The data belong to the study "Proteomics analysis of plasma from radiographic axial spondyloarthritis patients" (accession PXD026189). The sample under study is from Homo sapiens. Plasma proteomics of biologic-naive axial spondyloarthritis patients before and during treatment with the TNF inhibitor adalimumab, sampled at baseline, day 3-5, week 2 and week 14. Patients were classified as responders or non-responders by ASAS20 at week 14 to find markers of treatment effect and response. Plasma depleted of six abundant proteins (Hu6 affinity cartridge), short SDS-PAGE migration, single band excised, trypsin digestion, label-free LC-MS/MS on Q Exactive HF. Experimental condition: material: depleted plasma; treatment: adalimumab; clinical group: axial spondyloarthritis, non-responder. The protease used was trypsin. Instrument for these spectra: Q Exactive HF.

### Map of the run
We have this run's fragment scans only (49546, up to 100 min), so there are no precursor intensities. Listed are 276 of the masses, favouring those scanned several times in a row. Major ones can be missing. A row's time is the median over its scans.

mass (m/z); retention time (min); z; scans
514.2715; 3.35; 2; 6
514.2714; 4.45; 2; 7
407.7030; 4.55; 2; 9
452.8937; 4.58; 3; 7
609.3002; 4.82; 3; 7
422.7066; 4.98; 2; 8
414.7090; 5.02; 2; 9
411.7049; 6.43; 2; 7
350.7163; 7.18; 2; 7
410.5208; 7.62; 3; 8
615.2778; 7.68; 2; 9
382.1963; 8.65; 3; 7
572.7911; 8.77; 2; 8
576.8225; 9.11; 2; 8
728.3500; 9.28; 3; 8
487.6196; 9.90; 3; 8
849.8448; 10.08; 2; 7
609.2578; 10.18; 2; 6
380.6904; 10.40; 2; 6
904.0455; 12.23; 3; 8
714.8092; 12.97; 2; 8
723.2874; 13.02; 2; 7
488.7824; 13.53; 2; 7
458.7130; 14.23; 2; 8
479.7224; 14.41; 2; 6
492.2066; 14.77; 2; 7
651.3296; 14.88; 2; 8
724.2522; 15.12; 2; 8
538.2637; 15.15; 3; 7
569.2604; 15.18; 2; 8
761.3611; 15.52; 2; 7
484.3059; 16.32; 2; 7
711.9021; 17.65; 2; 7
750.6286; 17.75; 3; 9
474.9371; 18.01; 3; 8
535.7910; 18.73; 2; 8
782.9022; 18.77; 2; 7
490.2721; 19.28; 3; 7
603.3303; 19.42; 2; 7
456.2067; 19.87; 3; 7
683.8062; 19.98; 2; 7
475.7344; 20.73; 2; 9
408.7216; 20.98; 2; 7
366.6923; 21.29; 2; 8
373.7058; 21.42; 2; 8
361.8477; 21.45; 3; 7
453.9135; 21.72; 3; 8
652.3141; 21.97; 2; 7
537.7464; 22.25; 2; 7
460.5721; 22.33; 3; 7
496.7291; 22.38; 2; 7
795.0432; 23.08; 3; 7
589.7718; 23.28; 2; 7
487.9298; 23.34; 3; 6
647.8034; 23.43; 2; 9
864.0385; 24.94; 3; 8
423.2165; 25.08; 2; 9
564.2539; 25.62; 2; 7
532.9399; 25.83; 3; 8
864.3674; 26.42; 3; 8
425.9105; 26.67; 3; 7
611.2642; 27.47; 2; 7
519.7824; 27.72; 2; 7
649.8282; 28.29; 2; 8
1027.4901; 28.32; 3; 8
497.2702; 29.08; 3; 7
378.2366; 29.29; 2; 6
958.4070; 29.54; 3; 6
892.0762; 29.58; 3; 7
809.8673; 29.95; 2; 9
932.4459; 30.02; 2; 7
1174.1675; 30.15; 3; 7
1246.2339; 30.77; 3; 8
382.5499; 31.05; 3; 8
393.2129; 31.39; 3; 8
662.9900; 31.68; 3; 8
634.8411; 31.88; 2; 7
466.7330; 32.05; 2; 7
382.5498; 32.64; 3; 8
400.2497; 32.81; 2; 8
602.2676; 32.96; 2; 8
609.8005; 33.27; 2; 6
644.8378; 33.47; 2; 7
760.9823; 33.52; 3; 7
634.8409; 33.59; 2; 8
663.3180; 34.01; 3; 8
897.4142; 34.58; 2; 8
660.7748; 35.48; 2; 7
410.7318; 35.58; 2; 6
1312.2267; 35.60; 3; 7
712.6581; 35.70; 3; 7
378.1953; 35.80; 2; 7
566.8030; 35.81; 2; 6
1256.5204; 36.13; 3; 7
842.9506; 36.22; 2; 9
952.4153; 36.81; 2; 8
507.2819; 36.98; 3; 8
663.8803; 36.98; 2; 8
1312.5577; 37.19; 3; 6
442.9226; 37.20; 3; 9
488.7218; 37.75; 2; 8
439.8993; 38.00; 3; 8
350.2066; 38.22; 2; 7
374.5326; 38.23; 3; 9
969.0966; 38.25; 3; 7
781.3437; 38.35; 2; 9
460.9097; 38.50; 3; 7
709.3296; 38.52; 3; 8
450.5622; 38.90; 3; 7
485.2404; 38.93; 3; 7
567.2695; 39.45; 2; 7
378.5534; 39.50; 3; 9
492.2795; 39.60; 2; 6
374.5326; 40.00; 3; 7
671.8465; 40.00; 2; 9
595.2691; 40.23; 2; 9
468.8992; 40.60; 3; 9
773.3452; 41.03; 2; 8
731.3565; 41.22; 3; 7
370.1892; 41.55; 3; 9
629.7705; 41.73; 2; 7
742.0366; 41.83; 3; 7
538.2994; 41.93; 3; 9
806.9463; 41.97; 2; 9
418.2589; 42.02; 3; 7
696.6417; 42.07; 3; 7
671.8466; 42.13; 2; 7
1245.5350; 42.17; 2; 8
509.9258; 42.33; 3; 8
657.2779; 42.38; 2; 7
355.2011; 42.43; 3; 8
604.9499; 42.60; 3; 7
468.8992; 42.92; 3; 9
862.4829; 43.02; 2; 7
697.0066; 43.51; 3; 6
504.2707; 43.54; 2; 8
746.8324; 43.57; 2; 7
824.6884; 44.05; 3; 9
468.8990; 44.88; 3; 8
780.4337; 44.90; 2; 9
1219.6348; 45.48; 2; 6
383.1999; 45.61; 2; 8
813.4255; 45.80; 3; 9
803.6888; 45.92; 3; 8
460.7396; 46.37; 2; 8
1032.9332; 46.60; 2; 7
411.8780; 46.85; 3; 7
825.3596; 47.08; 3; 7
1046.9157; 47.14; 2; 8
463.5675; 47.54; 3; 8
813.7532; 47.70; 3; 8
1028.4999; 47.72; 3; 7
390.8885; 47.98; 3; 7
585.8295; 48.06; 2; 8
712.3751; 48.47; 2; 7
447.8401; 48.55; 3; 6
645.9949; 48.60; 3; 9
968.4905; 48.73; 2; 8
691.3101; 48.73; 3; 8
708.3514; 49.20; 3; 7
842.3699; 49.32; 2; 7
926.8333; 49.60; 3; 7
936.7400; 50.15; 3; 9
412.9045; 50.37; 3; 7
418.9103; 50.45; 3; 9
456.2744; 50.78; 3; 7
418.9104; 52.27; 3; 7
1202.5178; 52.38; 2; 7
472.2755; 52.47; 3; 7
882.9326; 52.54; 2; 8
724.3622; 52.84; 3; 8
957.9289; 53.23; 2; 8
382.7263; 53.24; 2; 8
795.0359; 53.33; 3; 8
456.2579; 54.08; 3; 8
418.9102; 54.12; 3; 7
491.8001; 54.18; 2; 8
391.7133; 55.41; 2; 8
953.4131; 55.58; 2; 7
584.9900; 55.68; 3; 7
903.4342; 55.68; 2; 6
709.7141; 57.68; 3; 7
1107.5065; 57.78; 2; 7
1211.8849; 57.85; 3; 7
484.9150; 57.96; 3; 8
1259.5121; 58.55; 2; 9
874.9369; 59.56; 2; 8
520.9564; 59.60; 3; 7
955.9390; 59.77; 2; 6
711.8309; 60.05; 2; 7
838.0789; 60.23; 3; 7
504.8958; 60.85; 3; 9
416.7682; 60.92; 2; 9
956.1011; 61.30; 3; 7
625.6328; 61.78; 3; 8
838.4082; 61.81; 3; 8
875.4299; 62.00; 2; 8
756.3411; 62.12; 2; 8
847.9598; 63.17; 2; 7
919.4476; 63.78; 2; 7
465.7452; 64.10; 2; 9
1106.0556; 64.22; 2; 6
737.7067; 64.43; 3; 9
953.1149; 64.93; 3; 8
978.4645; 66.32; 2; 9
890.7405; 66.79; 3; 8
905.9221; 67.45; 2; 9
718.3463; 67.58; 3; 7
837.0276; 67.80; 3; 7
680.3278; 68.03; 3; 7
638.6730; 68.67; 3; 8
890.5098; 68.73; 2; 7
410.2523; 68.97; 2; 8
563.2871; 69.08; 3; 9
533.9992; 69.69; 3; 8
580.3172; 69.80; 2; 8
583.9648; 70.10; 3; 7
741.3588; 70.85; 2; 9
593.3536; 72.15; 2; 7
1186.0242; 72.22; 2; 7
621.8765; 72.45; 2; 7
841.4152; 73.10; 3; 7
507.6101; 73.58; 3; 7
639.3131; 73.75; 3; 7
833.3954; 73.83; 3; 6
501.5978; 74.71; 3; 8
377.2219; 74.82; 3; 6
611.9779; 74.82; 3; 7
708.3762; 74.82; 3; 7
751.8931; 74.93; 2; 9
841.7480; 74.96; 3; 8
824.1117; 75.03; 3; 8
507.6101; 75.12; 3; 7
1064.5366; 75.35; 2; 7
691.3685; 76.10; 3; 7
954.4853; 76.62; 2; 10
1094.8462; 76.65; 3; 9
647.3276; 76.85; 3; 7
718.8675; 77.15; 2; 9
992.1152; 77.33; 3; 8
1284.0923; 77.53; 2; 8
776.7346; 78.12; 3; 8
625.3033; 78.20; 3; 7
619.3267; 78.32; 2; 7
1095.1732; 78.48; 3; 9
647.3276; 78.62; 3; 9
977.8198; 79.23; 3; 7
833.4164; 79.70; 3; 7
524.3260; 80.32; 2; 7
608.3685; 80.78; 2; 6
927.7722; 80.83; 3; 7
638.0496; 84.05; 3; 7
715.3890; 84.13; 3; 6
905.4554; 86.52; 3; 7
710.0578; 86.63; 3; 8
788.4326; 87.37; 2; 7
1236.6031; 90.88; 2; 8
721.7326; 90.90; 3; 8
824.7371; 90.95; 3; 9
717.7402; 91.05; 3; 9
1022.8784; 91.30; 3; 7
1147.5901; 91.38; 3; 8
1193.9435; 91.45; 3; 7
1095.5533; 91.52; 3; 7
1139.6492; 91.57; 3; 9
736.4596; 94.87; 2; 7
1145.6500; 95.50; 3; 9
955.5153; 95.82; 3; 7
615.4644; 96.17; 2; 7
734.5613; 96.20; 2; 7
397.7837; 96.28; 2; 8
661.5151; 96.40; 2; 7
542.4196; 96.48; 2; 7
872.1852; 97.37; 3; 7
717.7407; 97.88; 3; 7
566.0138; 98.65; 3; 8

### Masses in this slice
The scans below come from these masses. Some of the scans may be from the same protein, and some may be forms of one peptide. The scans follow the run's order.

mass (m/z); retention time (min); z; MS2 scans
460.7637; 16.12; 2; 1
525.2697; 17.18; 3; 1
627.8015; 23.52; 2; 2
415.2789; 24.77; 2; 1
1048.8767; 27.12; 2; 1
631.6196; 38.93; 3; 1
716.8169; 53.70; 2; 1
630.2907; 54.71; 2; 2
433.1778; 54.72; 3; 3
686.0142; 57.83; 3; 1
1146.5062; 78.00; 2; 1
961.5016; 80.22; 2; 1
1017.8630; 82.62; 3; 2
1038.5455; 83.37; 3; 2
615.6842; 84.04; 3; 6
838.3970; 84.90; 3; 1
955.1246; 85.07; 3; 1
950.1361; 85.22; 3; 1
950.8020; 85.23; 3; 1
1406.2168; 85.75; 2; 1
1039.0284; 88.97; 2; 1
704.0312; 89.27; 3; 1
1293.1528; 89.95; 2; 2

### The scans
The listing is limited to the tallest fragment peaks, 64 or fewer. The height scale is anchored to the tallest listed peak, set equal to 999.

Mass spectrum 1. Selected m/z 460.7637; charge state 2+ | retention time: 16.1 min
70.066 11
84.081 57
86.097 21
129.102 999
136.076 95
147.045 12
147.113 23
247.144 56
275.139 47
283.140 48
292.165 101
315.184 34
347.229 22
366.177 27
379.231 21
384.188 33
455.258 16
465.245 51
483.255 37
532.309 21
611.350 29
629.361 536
Peptide call: YKPGQTVK (99%)
Protein: Alpha-2-macroglobulin (A2M, P01023)
Assignments: y1-H2O (129.102), y6 (629.361), b2 (292.165), immonium Y (136.076), immonium K-NH3 (84.081), int PGQ (283.140), b2-NH3 (275.139), int PGQTV (483.255), y6(2+) (315.184), int PGQT (384.188), y6-H2O (611.350), y1 (147.113), y3 (347.229), y5 (532.309), y7(2+) (379.231), immonium P (70.066)

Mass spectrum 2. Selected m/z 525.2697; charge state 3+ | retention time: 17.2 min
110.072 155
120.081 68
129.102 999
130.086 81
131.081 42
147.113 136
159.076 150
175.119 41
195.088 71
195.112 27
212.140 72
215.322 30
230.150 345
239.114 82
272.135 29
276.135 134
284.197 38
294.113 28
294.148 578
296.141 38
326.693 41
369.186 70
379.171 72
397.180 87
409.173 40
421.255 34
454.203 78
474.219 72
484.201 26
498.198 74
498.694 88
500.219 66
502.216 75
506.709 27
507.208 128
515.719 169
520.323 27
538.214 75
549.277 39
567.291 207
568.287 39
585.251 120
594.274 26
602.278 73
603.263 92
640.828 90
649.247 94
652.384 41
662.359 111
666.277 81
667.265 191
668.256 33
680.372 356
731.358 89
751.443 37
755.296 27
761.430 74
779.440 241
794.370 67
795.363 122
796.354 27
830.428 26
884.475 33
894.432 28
Peptide call: TGTHGLLVKQ[+0.9840]EDM[+15.9949]K (75%)
Protein: Alpha-2-macroglobulin (A2M, P01023), if the peptide is right
Assignments: y1-H2O (129.102), y2 (294.148), b7 (680.372), y2-CH4SO (230.150), b8 (779.440), b6 (567.291), y5 (667.265), immonium H (110.072), b2 (159.076), y1 (147.113), y2-H2O (276.135), y6 (795.363), b7-H2O (662.359), y5-H2O (649.247), y5-CH4SO (603.263), b12(2+) (640.828), y6-CH4SO (731.358), b4 (397.180), int TH (239.114), y1-NH3 (130.086), b5 (454.203), int KQ[+0.9840]ED (502.216), y4 (538.214), b8-H2O (761.430), b4-H2O (379.171), y4-CH4SO (474.219), int HG (195.088), a4 (369.186), a2 (131.081), y3 (409.173), b6-H2O (549.277), int GLL (284.197), a8 (751.443), int HGLL (421.255), y7 (894.432), y7-CH4SO (830.428)

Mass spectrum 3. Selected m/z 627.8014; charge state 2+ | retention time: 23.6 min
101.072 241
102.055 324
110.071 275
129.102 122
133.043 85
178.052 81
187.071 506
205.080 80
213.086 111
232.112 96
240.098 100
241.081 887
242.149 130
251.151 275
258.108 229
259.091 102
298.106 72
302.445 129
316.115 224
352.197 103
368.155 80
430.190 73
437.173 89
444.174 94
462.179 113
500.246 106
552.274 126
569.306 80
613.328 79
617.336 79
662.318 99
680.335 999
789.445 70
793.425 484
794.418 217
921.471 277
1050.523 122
Peptide call: LHTEAQIQEEG (99%)
Protein: Alpha-2-macroglobulin (A2M, P01023)
Assignments: b6 (680.335), int EE-H2O (241.081), y2-H2O (187.071), b7 (793.425), immonium E (102.055), b8 (921.471), immonium H (110.071), b2 (251.151), immonium Q (101.072), int QE (258.108), y3-H2O (316.115), int QI (242.149), b5 (552.274), b9 (1050.523), y4 (462.179), b3 (352.197), int EE (259.091), int QE-H2O (240.098), b6-H2O (662.318), y4-H2O (444.174), y2 (205.080), int HTE (368.155), int TEAQ (430.190)

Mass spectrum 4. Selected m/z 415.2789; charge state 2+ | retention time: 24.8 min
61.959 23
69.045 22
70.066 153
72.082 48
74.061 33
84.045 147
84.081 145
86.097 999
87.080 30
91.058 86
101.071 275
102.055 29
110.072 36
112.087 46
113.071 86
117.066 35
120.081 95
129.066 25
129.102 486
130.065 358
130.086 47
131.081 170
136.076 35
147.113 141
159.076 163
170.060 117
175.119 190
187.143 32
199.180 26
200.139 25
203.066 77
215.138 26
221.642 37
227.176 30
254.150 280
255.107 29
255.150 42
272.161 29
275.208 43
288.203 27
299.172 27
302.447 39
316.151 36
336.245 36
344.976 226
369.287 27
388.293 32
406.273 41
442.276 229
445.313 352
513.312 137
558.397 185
Peptide call: GTLLGLKK (99%)
Protein: Alpha-2-macroglobulin (A2M, P01023)
Assignments: immonium L/I (86.097), y1-H2O (129.102), y4 (445.313), b3-H2O (254.150), y5 (558.397), a2 (131.081), b2 (159.076), immonium K-NH3 (84.081), y1 (147.113), y1-NH3 (130.086), y2 (275.208), precursor-H2O(2+) (406.273), y6(2+) (336.245), immonium T (74.061), y3 (388.293), int TL-CO (187.143), int LL (227.176), b3 (272.161), int LL-CO (199.180), int TL (215.138)

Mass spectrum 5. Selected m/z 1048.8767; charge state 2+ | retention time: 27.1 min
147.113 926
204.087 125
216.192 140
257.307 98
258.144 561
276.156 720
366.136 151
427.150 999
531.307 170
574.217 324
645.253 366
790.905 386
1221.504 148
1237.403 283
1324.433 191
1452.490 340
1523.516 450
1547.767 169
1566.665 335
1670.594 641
Peptide call: YSDASDC[+57.0215]HGEDSQAFC[+47.9847]EK (40%)
Protein: Alpha-2-macroglobulin (A2M, P01023), if the peptide is right
Assignments: y3 (427.150), y1 (147.113), y2 (276.156), b15 (1670.594), y2-H2O (258.144), b14 (1523.516), y5 (645.253), b13 (1452.490), y4 (574.217), b11 (1237.403), b12 (1324.433)

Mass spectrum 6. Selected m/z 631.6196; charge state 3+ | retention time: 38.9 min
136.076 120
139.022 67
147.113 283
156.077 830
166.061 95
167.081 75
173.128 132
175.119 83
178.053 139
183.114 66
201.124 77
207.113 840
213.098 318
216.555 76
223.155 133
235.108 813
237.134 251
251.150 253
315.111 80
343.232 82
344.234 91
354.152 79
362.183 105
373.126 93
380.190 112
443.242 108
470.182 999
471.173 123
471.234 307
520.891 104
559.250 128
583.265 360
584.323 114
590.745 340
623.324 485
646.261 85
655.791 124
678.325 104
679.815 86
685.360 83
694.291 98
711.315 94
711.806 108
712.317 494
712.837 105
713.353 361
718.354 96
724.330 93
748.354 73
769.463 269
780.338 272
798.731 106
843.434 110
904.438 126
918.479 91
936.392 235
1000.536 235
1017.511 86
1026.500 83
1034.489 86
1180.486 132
Peptide call: SFVHLEPM[+15.9949]SHELPC[+57.0215]GH (95%)
Protein: Alpha-2-macroglobulin (A2M, P01023)
Assignments: y4 (470.182), a2 (207.113), y1 (156.077), b2 (235.108), y6 (712.317), b6 (713.353), y5 (583.265), y10(2+) (590.745), y2 (213.098), b4 (471.234), y13(2+) (780.338), int HL (251.150), int VH (237.134), y8 (936.392), int HL-CO (223.155), y10 (1180.486), b11(2+) (655.791), b5 (584.323), int HLE (380.190), a4 (443.242), y12(2+) (711.806), int HLE-H2O (362.183), y6-H2O (694.291), int PM[+15.9949]SHEL (711.315), y3 (373.126), y12-CH4SO(2+) (679.815), y11-H2O(2+) (646.261), a6 (685.360), int PC[+57.0215]G (315.111)

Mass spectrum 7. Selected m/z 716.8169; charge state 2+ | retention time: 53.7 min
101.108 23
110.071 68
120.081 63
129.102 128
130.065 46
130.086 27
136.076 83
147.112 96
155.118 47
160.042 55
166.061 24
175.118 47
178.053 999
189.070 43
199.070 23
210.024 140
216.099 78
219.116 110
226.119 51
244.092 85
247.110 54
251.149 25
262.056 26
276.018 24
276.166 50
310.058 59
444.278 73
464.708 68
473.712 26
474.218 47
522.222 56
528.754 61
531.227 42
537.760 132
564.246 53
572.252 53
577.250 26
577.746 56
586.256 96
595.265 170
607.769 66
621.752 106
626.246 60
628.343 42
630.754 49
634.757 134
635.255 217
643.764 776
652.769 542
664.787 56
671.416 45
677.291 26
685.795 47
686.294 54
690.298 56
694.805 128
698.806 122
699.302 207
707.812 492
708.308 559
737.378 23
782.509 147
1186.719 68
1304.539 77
Peptide call: unidentified

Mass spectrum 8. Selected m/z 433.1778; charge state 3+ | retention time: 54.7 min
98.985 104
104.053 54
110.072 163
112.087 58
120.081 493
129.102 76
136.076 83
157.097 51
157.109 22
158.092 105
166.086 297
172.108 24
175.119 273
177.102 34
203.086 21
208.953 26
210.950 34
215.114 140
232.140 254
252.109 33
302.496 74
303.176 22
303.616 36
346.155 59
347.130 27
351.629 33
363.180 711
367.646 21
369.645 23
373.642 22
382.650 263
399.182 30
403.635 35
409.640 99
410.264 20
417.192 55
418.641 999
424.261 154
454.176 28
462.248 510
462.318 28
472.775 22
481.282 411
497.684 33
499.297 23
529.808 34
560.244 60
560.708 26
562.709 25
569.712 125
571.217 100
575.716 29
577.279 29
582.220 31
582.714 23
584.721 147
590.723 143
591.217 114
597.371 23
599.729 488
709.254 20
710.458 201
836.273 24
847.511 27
Peptide call: VGFYESDVMGR + a calcium ion in place of two protons (+37.947 Da) (site open) (90%)
Protein: Alpha-2-macroglobulin (A2M, P01023)
Assignments: y3 (363.180), y4 (462.248), immonium F (120.081), y10(2+) (599.729), y1 (175.119), y2 (232.140), y10-H2O(2+) (590.723), y2-NH3 (215.114), y10-NH3(2+) (591.217), y1-NH3 (158.092), y9(2+) (571.217), immonium Y (136.076), a2 (129.102), y3-NH3 (346.155), immonium R-NH3 (112.087), immonium M (104.053), b2 (157.097), y8(2+) (497.684), y6(2+) (351.629), y9-NH3(2+) (562.709), b7 (836.273), y1-H2O (157.109)

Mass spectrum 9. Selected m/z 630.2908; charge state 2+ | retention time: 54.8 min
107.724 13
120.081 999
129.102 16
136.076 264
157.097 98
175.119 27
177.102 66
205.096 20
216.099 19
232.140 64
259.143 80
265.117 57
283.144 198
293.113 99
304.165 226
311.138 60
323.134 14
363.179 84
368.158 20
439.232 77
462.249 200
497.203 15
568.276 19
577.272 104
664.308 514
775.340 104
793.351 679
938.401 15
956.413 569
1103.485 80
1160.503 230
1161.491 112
Against scan 8, this peptide measures about 37.94 Da lighter. Recurring here: scan 8's b2, y1, y2, y3 and y4.
Peptide call: VGFYESDVMGR (99%)
Protein: Alpha-2-macroglobulin (A2M, P01023)
Assignments: immonium F (120.081), y7 (793.351), y8 (956.413), y6 (664.308), immonium Y (136.076), y10 (1160.503), b3 (304.165), y4 (462.249), int FY-CO (283.144), y7-H2O (775.340), y5 (577.272), int YE (293.113), b2 (157.097), y3 (363.179), y9 (1103.485), int GF-CO (177.102), y2 (232.140), int FY (311.138), int YE-CO (265.117), y1 (175.119), int GFY (368.158), int GF (205.096), a2 (129.102), int GFYE (497.203), y8-H2O (938.401)

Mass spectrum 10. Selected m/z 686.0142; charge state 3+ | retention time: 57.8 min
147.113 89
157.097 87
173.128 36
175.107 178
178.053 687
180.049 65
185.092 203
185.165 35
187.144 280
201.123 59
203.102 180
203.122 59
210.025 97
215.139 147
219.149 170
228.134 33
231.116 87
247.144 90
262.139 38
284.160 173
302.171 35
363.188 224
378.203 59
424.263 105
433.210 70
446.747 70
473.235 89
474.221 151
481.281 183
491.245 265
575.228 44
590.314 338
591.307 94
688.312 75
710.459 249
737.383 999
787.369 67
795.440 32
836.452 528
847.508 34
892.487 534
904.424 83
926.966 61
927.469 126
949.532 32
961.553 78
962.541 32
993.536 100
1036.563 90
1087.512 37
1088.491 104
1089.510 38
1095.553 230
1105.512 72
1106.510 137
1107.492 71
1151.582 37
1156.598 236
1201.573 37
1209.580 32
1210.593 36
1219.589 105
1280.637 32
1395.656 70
Peptide call: TTVMVKN[+0.9840]EDSLVFVQTDK via the M+1 peak (90%)
Protein: Alpha-2-macroglobulin (A2M, P01023)
Assignments: y6 (737.383), y7 (836.452), y5 (590.314), y4 (491.245), y3 (363.188), b2-H2O (185.092), b2 (203.102), a2 (175.107), b3-H2O (284.160), int VF-CO (219.149), y4-NH3 (474.221), b10 (1106.510), y16(2+) isotope (927.469), b11 (1219.589), b10-H2O (1088.491), int VF (247.144), y9 (1036.563), y1 (147.113), y4-H2O (473.235), int VM (231.116), b4 (433.210), y12 (1395.656), y16(2+) (926.966), int VM-CO (203.122), int TV (201.123), y2 (262.139), y10 (1151.582), b11-H2O (1201.573), int TV-CO (173.128), b3 (302.171), int VQ (228.134), y11 (1280.637), y8 (949.532)

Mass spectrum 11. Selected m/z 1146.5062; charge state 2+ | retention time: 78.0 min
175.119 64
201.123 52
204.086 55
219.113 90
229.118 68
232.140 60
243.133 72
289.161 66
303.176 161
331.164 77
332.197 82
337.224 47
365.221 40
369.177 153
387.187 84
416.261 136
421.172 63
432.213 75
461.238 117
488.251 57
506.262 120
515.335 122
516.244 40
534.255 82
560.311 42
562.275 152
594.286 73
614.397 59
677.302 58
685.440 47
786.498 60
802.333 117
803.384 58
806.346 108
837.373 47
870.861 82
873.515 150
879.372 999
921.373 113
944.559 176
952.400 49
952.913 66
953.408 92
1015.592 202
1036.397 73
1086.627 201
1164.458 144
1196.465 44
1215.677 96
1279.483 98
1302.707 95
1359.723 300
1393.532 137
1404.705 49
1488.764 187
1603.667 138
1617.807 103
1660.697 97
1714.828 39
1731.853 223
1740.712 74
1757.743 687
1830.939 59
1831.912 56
Peptide call: DLTGFPGPLNDQDN[+0.9840]EDC[+57.0215]INR via the M+1 peak (90%)
Protein: Alpha-2-macroglobulin (A2M, P01023)
Assignments: y15(2+) (879.372), y15 (1757.743), b4-H2O (369.177), y4 (562.275), y9 (1164.458), y13 (1603.667), y11 (1393.532), a5 (506.262), y13(2+) (802.333), y7 (921.373), y6 (806.346), y10 (1279.483), y14 (1660.697), y16(2+) isotope (953.408), b4 (387.187), y15-NH3(2+) (870.861), b5 (534.255), y15-NH3 (1740.712), int PGPLND (594.286), y8 (1036.397), b2 (229.118), y2 (289.161), y16(2+) (952.913), y1 (175.119), y5 (677.302), a2 (201.123), int PGPL (365.221), b5-H2O (516.244)

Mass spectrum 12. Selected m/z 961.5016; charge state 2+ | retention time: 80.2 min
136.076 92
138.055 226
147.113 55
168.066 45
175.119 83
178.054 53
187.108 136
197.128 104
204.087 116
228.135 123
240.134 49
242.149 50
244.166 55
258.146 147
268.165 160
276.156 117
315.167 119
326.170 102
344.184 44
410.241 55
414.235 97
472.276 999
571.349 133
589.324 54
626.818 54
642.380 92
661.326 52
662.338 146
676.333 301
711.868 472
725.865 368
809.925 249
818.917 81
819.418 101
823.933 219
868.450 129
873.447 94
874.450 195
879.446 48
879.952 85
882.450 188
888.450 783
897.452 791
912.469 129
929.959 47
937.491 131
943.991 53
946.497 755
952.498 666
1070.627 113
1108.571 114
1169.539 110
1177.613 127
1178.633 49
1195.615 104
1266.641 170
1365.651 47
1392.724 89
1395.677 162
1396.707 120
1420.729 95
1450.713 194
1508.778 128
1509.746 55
Peptide call: no confident match

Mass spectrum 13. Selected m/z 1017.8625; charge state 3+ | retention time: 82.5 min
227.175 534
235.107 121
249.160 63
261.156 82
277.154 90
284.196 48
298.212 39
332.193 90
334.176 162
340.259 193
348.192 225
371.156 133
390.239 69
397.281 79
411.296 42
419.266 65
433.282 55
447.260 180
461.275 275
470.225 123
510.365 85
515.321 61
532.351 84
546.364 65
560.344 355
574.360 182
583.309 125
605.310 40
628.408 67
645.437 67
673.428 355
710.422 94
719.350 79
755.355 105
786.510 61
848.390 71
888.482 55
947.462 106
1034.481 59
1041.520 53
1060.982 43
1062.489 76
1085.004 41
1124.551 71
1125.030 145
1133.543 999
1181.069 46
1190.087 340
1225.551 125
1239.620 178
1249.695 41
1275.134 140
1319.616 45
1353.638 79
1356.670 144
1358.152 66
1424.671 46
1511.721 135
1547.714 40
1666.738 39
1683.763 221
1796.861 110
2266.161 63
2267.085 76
Peptide call: LLIYAVLPTGDVIGDSAKYDVENC[+57.0215]LANK (99%)
Protein: Alpha-2-macroglobulin (A2M, P01023)
Assignments: y21(2+) (1133.543), b2 (227.175), b6 (673.428), y22(2+) (1190.087), int LIYA (461.275), int IYA (348.192), y15 (1683.763), b3 (340.259), b5 (574.360), int IYAV (447.260), y23(2+) (1239.620), int YAV (334.176), y21-NH3(2+) (1125.030), y25(2+) (1356.670), y24(2+) (1275.134), y13 (1511.721), int PTGD (371.156), int PTGDVI (583.309), y10 (1225.551), int PTGDV (470.225), int YA (235.107), y16 (1796.861), y8 (947.462), y3 (332.193), int IY (277.154), y2 (261.156), y6 (719.350), y11 (1353.638), y9 (1062.489), y21-H2O(2+) (1124.551), y7 (848.390), int LIY (390.239), a6 (645.437), a5 (546.364), int IY-CO (249.160), b7 (786.510), y19(2+) (1034.481), int AVL (284.196), y22-H2O(2+) (1181.069), y12 (1424.671), y20(2+) (1085.004), y5 (605.310), y15-NH3 (1666.738)

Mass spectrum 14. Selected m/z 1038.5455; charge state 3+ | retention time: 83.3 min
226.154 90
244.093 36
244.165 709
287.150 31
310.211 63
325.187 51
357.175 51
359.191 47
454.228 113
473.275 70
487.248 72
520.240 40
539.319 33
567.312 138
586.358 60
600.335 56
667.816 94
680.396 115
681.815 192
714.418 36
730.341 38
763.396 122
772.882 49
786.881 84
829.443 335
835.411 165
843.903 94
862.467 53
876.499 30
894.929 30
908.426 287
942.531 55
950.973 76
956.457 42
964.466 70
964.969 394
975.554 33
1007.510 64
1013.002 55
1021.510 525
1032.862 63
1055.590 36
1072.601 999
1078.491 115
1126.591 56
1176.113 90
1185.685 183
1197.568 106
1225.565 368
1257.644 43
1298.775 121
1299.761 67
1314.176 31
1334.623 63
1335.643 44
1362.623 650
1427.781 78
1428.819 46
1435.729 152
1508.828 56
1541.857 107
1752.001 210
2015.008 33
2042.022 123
Peptide call: FRVVSMDENFHPLNELIPLVYIQDPK (99%)
Protein: Alpha-2-macroglobulin (A2M, P01023)
Assignments: y9 (1072.601), y2 (244.165), b11 (1362.623), b17(2+) (1021.510), b16(2+) (964.969), b10 (1225.565), b15(2+) (908.426), y15 (1752.001), b11(2+) (681.815), y10 (1185.685), b7 (835.411), b24(2+) (1435.729), int PLNEL (567.312), b17 (2042.022), y6 (763.396), y11 (1298.775), b9 (1078.491), int PLNELI (680.396), int PLNE (454.228), y13 (1541.857), a10 (1197.568), b14(2+) (843.903), y2-H2O (226.154), b20(2+) (1176.113), b13(2+) (786.881), y4 (487.248), int PLVY (473.275), precursor-NH3(3+) (1032.862), a11 (1334.623), int PLV (310.211), int PLVYI (586.358), y5 (600.335), b17-NH3(2+) (1013.002), y7 (862.467), int LNE (357.175), int PLN (325.187), y3 (359.191), b21(2+) (1257.644), b16-NH3(2+) (956.457), int YIQD (520.240), b12(2+) (730.341), y12(2+) (714.418), int EN (244.093), y8 (975.554), b22(2+) (1314.176), b2-NH3 (287.150), y15(2+) (876.499)

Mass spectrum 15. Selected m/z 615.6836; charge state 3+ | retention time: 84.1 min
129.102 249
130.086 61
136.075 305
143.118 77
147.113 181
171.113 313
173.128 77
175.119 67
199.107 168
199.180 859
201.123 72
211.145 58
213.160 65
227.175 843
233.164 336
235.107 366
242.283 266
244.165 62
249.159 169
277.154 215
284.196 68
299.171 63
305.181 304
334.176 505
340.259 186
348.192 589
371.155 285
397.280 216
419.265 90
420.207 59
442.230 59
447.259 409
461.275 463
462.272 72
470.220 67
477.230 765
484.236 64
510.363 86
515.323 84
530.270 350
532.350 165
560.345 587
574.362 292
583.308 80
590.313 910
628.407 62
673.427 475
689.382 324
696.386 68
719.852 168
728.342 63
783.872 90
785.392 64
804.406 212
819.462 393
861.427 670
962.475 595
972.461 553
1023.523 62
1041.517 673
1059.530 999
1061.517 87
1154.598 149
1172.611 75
Against scan 13, this peptide measures about 1206.54 Da lighter. Shared peaks include that scan's b2, b3, b5 and b6. Moved by the same mass, divided by the ion's charge: that scan's y13 to 305.181 (y3 here), y15 to 477.230 (y5 here), y16 to 590.313 (y6 here), y21(2+) to 530.270 (y11(2+) here).
Peptide call: LLIYAVLPTGDVIGDSAK (99%)
Protein: Alpha-2-macroglobulin (A2M, P01023)
Assignments: y11 (1059.530), y6 (590.313), a2 (199.180), b2 (227.175), y5 (477.230), y11-H2O (1041.517), y9 (861.427), y10 (962.475), int IYA (348.192), int YAV (334.176), b6 (673.427), int LIYA (461.275), int IYAV (447.259), int YA (235.107), y11(2+) (530.270), y7 (689.382), int AV (171.113), immonium Y (136.075), y3 (305.181), b5 (574.362), int PTGD (371.155), y1-H2O (129.102), int IY (277.154), y8 (804.406), b3 (340.259), y1 (147.113), int IY-CO (249.159), int PT (199.107), y12-H2O (1154.598), int PTGDVI (583.308), int AV-CO (143.118), y12 (1172.611), y2-NH3 (201.123), int AVL (284.196), int PTGDV (470.220), int VL (213.160), y1-NH3 (130.086), y4 (420.207), int LP (211.145)

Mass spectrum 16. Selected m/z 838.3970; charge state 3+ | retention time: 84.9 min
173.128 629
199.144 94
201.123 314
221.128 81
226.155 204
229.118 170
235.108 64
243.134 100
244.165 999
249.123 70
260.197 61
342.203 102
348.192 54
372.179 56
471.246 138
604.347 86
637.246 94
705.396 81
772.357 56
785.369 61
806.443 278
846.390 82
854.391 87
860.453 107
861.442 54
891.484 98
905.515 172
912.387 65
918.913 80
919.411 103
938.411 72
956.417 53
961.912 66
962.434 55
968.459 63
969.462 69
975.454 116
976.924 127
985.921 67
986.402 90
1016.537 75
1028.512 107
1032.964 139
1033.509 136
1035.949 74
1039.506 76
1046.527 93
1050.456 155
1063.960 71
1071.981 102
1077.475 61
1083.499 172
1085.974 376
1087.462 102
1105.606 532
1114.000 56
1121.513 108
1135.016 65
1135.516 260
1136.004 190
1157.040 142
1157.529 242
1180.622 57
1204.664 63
Peptide call: SLFTDLEAENDVLHC[+57.0215]VAFAVPK with a potassium ion in place of a proton (+37.956 Da) (unlocalised) (90%)
Protein: Alpha-2-macroglobulin (A2M, P01023)
Assignments: y2 (244.165), a2 (173.128), b19(2+) (1085.974), b2 (201.123), b20(2+) (1135.516), y2-H2O (226.155), y19(2+) (1083.499), int DL (229.118), b18(2+) (1050.456), y20(2+) (1157.040), y18(2+) (1032.964), b17(2+) (976.924), y17(2+) (975.454), y16(2+) isotope (919.411), int LE (243.134), y8 (891.484), y15(2+) (854.391), int FT-CO (221.128), y16(2+) (918.913), int FT (249.123), b19-NH3(2+) (1077.475), b3 (348.192)

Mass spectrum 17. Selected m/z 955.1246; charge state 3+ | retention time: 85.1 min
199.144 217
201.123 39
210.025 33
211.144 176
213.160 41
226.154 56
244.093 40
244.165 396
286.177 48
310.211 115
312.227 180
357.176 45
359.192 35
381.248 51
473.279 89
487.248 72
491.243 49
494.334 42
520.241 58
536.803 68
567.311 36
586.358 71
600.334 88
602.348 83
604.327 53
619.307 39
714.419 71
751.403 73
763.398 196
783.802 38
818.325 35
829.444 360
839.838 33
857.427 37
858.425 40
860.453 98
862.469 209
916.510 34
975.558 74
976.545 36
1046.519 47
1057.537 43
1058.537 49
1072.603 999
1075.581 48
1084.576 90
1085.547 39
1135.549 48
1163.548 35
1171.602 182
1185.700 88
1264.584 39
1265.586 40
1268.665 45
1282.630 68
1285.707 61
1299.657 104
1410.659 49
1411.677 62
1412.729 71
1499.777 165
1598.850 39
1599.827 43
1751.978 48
Compared with scan 14, this peptide measures about 250.26 Da lighter. The peaks in common include that scan's y5, y6, y7, y8, y9, y10, y12(2+) and y15. Shifted by that mass, divided by the ion's charge: scan 14's b16(2+) to 839.838 (b14(2+) here).
Peptide call: VVSMDENFHPLNELIPLVYIQDPK and an iron(III) ion in place of three protons (+52.911 Da), position not fixed by the fragments (90%)
Protein: Alpha-2-macroglobulin (A2M, P01023)
Assignments: y9 (1072.603), y2 (244.165), b2 (199.144), y7 (862.469), y6 (763.398), int PL (211.144), int PLV (310.211), y5 (600.334), y10 (1185.700), y8 (975.558), y4 (487.248), int PLVYI (586.358), y12(2+) (714.419), y9(2+) (536.803), int YIQD (520.241), y2-H2O (226.154), y15 (1751.978), b3 (286.177), y18(2+) (1075.581), int LNE (357.176), int LV (213.160), int EN (244.093), int PLNEL (567.311), y3 (359.192), b14(2+) (839.838)

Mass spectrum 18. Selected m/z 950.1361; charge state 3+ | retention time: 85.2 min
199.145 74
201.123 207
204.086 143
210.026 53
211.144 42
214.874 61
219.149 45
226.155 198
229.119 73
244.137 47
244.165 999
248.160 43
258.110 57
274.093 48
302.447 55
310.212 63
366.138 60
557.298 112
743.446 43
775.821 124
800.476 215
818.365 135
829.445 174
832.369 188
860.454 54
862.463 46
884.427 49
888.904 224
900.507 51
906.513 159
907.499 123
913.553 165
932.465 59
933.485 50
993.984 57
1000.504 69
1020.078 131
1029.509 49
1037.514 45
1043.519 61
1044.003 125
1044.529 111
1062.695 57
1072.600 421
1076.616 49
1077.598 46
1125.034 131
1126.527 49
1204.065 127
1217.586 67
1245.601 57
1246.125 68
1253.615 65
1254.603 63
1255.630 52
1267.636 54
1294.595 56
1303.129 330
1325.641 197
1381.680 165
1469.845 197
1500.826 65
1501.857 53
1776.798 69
Peptide call: VVSMDENFHPLNELIPLVYIQDPK with a calcium ion in place of two protons (+37.947 Da) (unlocalised) (40%)
Protein: Alpha-2-macroglobulin (A2M, P01023), if the peptide is right
Assignments: y2 (244.165), y9 (1072.600), b22(2+) (1303.129), b15(2+) (888.904), y2-H2O (226.155), y22(2+) (1325.641), b14(2+) (832.369), b19(2+) (1125.034), b13(2+) (775.821), b2 (199.145), b15 (1776.798), int PLV (310.212), b18(2+) (1043.519), b17(2+) (993.984), b21(2+) (1245.601), b22-NH3(2+) (1294.595), y7 (862.463), int PL (211.144)

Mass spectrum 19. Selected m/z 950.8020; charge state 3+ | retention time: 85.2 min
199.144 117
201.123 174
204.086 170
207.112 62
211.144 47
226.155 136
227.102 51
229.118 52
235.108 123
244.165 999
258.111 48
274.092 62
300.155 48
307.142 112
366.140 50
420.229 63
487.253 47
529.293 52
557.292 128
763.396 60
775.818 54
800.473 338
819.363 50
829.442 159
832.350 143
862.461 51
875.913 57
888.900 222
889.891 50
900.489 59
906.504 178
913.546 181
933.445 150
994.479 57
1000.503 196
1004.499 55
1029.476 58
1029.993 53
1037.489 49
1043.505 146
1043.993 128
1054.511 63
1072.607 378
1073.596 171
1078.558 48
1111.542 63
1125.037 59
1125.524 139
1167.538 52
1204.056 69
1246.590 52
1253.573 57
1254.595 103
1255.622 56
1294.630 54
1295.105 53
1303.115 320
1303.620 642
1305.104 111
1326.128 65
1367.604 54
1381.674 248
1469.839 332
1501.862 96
Peptide call: VVSM[+15.9949]DENFHPLNELIPLVYIQDPK plus an aluminium ion in place of three protons (+23.958 Da), site not determined (40%)
Protein: Alpha-2-macroglobulin (A2M, P01023), if the peptide is right
Assignments: y2 (244.165), y9 (1072.607), y2-H2O (226.155), b2 (199.144), y6 (763.396), b22-H2O(2+) (1295.105), b21(2+) (1246.590), y7 (862.461), b15(2+) (889.891), y4 (487.253)

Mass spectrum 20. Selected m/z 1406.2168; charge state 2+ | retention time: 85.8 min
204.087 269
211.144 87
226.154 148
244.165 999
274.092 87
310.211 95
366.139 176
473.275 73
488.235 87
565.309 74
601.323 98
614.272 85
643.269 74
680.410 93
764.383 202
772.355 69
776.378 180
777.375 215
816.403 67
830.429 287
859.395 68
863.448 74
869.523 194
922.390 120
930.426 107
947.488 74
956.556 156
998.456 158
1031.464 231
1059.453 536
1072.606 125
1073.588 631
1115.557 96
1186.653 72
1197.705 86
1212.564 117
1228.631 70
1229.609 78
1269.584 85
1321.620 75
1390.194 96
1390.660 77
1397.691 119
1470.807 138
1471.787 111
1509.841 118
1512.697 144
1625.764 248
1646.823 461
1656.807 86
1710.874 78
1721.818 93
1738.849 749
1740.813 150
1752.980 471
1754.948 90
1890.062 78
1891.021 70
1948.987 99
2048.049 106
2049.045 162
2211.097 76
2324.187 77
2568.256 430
Peptide call: VVSMDENFHPLNELIPLVYIQ[+0.9840]DPK (85%)
Protein: Alpha-2-macroglobulin (A2M, P01023)
Assignments: y2 (244.165), b15 (1738.849), y9 (1073.588), b9 (1059.453), y15 (1752.980), b22 (2568.256), b14 (1625.764), a9 (1031.464), y6 (764.383), b18 isotope (2049.045), y2-H2O (226.154), b13 (1512.697), b8 (922.390), precursor-NH3(2+) (1397.691), b18 (2048.049), b17 (1948.987), y5 (601.323), int PLV (310.211), b15-NH3 (1721.818), int PL (211.144), y4 (488.235), b11 (1269.584), y16 (1890.062), b20 (2324.187), b19 (2211.097), y7 (863.448), b6-H2O (643.269), int PLVY (473.275), y10 (1186.653)

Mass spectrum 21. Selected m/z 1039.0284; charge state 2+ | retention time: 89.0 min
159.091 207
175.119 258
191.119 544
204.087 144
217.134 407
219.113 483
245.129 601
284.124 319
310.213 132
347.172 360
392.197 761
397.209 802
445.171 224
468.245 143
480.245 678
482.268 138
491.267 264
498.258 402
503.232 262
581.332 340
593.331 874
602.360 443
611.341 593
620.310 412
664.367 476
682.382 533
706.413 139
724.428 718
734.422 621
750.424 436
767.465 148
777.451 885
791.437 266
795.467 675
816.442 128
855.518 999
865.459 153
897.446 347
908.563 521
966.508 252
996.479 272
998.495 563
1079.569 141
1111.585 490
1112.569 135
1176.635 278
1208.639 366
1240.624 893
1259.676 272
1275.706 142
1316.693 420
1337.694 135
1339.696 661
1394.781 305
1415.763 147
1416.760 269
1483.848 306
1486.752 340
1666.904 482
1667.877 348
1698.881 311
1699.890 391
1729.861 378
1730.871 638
Peptide call: AFQPFFVELTM[+31.9898]PYSVIR (85%)
Protein: Alpha-2-macroglobulin (A2M, P01023) (or a close relative)
Assignments: y10 (1240.624), int PFF (392.197), y11 (1339.696), y14 (1730.871), y6 (734.422), y8 (998.495), a2 (191.119), y9 (1111.585), b2 (219.113), int PFFVE (620.310), b3 (347.172), y7 (897.446), y12 (1486.752), int PFFV (491.267), y1 (175.119), b9 (1079.569)

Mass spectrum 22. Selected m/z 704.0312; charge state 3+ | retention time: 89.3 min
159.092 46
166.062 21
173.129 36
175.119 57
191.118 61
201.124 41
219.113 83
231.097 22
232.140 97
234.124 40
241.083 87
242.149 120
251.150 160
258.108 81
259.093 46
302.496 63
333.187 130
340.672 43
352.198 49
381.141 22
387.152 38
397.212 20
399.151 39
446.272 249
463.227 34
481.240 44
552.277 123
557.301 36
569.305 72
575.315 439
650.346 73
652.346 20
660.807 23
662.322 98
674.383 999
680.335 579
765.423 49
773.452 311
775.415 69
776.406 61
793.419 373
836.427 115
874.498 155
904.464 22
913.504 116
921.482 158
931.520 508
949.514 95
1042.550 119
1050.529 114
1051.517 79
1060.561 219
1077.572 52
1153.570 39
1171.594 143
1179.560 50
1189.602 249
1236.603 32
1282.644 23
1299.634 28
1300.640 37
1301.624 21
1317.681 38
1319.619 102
Relative to scan 3, the neutral mass is about 855.48 Da heavier. Recurring here: that scan's b2, b3, b5, b6, b7, b8 and b9. Shifted by that mass: scan 3's y2 to 1060.561 (y10 here).
Peptide call: LHTEAQIQEEGTVVELTGR (99%)
Protein: Alpha-2-macroglobulin (A2M, P01023)
Assignments: y6 (674.383), b6 (680.335), y9 (931.520), y5 (575.315), b7 (793.419), y7 (773.452), y4 (446.272), y11 (1189.602), y10 (1060.561), b2 (251.150), b8 (921.482), y8 (874.498), y11-H2O (1171.594), y3 (333.187), b5 (552.277), int QI (242.149), y10-H2O (1042.550), y9-H2O (913.504), b9 (1050.529), b12-H2O (1319.619), b6-H2O (662.322), y2 (232.140), int EE-H2O (241.083), int QE (258.108), b7-H2O (775.415), y1 (175.119), b10 (1179.560), a7 (765.423), b3 (352.198), int EE (259.093), b4 (481.240), b6(2+) (340.672), int TV (201.124), int QEE (387.152), y12-NH3 (1300.640), int TV-CO (173.129), y5-H2O (557.301), b4-H2O (463.227), b12-NH3(2+) (660.807), int TE (231.097), b7(2+) (397.212)

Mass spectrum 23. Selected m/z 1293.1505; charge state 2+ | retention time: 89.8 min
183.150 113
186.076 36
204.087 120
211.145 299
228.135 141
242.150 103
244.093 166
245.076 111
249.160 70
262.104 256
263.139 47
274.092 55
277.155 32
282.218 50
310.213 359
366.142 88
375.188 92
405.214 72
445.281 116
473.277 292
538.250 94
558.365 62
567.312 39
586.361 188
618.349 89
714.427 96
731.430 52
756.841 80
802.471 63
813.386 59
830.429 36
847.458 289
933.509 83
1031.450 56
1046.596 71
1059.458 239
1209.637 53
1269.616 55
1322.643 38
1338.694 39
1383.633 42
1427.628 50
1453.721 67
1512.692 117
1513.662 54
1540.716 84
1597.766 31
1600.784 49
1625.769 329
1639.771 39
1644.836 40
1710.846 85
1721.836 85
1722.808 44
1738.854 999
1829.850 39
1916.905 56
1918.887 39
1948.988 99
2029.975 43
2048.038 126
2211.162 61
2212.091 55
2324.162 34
Compared with scan 20, this peptide measures about 226.13 Da lighter. Shared peaks include that scan's b9, b13, b14, b15, b17 and b18. Moved by the same mass: scan 20's y4 to 262.104 (y2 here), y5 to 375.188 (y3 here), y6 to 538.250 (y4 here), y9 to 847.458 (y7 here).
Peptide call: VVSMDENFHPLNELIPLVYIQD (90%)
Protein: Alpha-2-macroglobulin (A2M, P01023)
Assignments: b15 (1738.854), int PLV (310.213), b14 (1625.769), int PL (211.145), int PLVY (473.277), y7 (847.458), y2 (262.104), b9 (1059.458), int PLVYI (586.361), y2-H2O (244.093), int LN (228.135), b18 (2048.038), b13 (1512.692), int PL-CO (183.150), y2-NH3 (245.076), int IQ (242.150), b17 (1948.988), y4 (538.250), y3 (375.188), b15-NH3 (1721.836), a15 (1710.846), b13(2+) (756.841), int YIQ (405.214), int YI-CO (249.160), b14(2+) (813.386), int VY (263.139), b12 (1383.633), int PLNEL (567.312), y7-NH3 (830.429), int YI (277.155), a14 (1597.766)

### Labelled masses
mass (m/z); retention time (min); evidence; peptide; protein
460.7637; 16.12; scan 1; YKPGQTVK; A2M
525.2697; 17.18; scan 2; TGTHGLLVKQ[+0.9840]EDM[+15.9949]K (uncertain); A2M, if the peptide is right
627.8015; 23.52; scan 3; LHTEAQIQEEG; A2M
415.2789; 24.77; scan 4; GTLLGLKK; A2M
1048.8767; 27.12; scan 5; YSDASDC[+57.0215]HGEDSQAFC[+47.9847]EK (only a guess); A2M, if the peptide is right
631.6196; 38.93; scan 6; SFVHLEPM[+15.9949]SHELPC[+57.0215]GH; A2M
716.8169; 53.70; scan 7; unlabelled; -
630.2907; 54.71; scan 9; VGFYESDVMGR; A2M
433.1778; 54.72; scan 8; VGFYESDVMGR with a calcium ion in place of two protons (+37.947 Da); the site is not settled; A2M
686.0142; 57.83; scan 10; TTVMVKN[+0.9840]EDSLVFVQTDK via the M+1 peak; A2M
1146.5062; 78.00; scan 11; DLTGFPGPLNDQDN[+0.9840]EDC[+57.0215]INR via the M+1 peak; A2M
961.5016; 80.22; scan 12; unlabelled; -
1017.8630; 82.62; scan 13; LLIYAVLPTGDVIGDSAKYDVENC[+57.0215]LANK; A2M
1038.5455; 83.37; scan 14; FRVVSMDENFHPLNELIPLVYIQDPK; A2M
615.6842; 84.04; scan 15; LLIYAVLPTGDVIGDSAK; A2M
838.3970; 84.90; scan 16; SLFTDLEAENDVLHC[+57.0215]VAFAVPK plus a potassium ion in place of a proton (+37.956 Da), site not determined; A2M
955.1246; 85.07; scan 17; VVSMDENFHPLNELIPLVYIQDPK, carrying an iron(III) ion in place of three protons (+52.911 Da) at an undetermined site; A2M
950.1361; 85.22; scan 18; VVSMDENFHPLNELIPLVYIQDPK with a calcium ion in place of two protons (+37.947 Da); the site is not settled (only a guess); A2M, if the peptide is right
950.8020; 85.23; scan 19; VVSM[+15.9949]DENFHPLNELIPLVYIQDPK with an aluminium ion in place of three protons (+23.958 Da); the site is not settled (only a guess); A2M, if the peptide is right
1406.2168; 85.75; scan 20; VVSMDENFHPLNELIPLVYIQ[+0.9840]DPK; A2M
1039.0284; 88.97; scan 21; AFQPFFVELTM[+31.9898]PYSVIR; A2M (or a close relative)
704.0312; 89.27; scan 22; LHTEAQIQEEGTVVELTGR; A2M
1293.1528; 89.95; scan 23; VVSMDENFHPLNELIPLVYIQD; A2M

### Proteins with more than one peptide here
- Scans 1, 3, 4, 6, 8, 9, 10, 11, 13, 14, 15, 16, 17, 20, 21, 22 and 23: 15 peptides of Alpha-2-macroglobulin (A2M, P01023). These scans cover residues 72-93, 118-135, 138-171, 320-338, 457-472, 485-492, 540-567, 626-645, 705-715 and 788-804 of its 1474 residues. 1 of the peptides could also come from a close relative. Scans 2, 5, 18 and 19 may belong here too.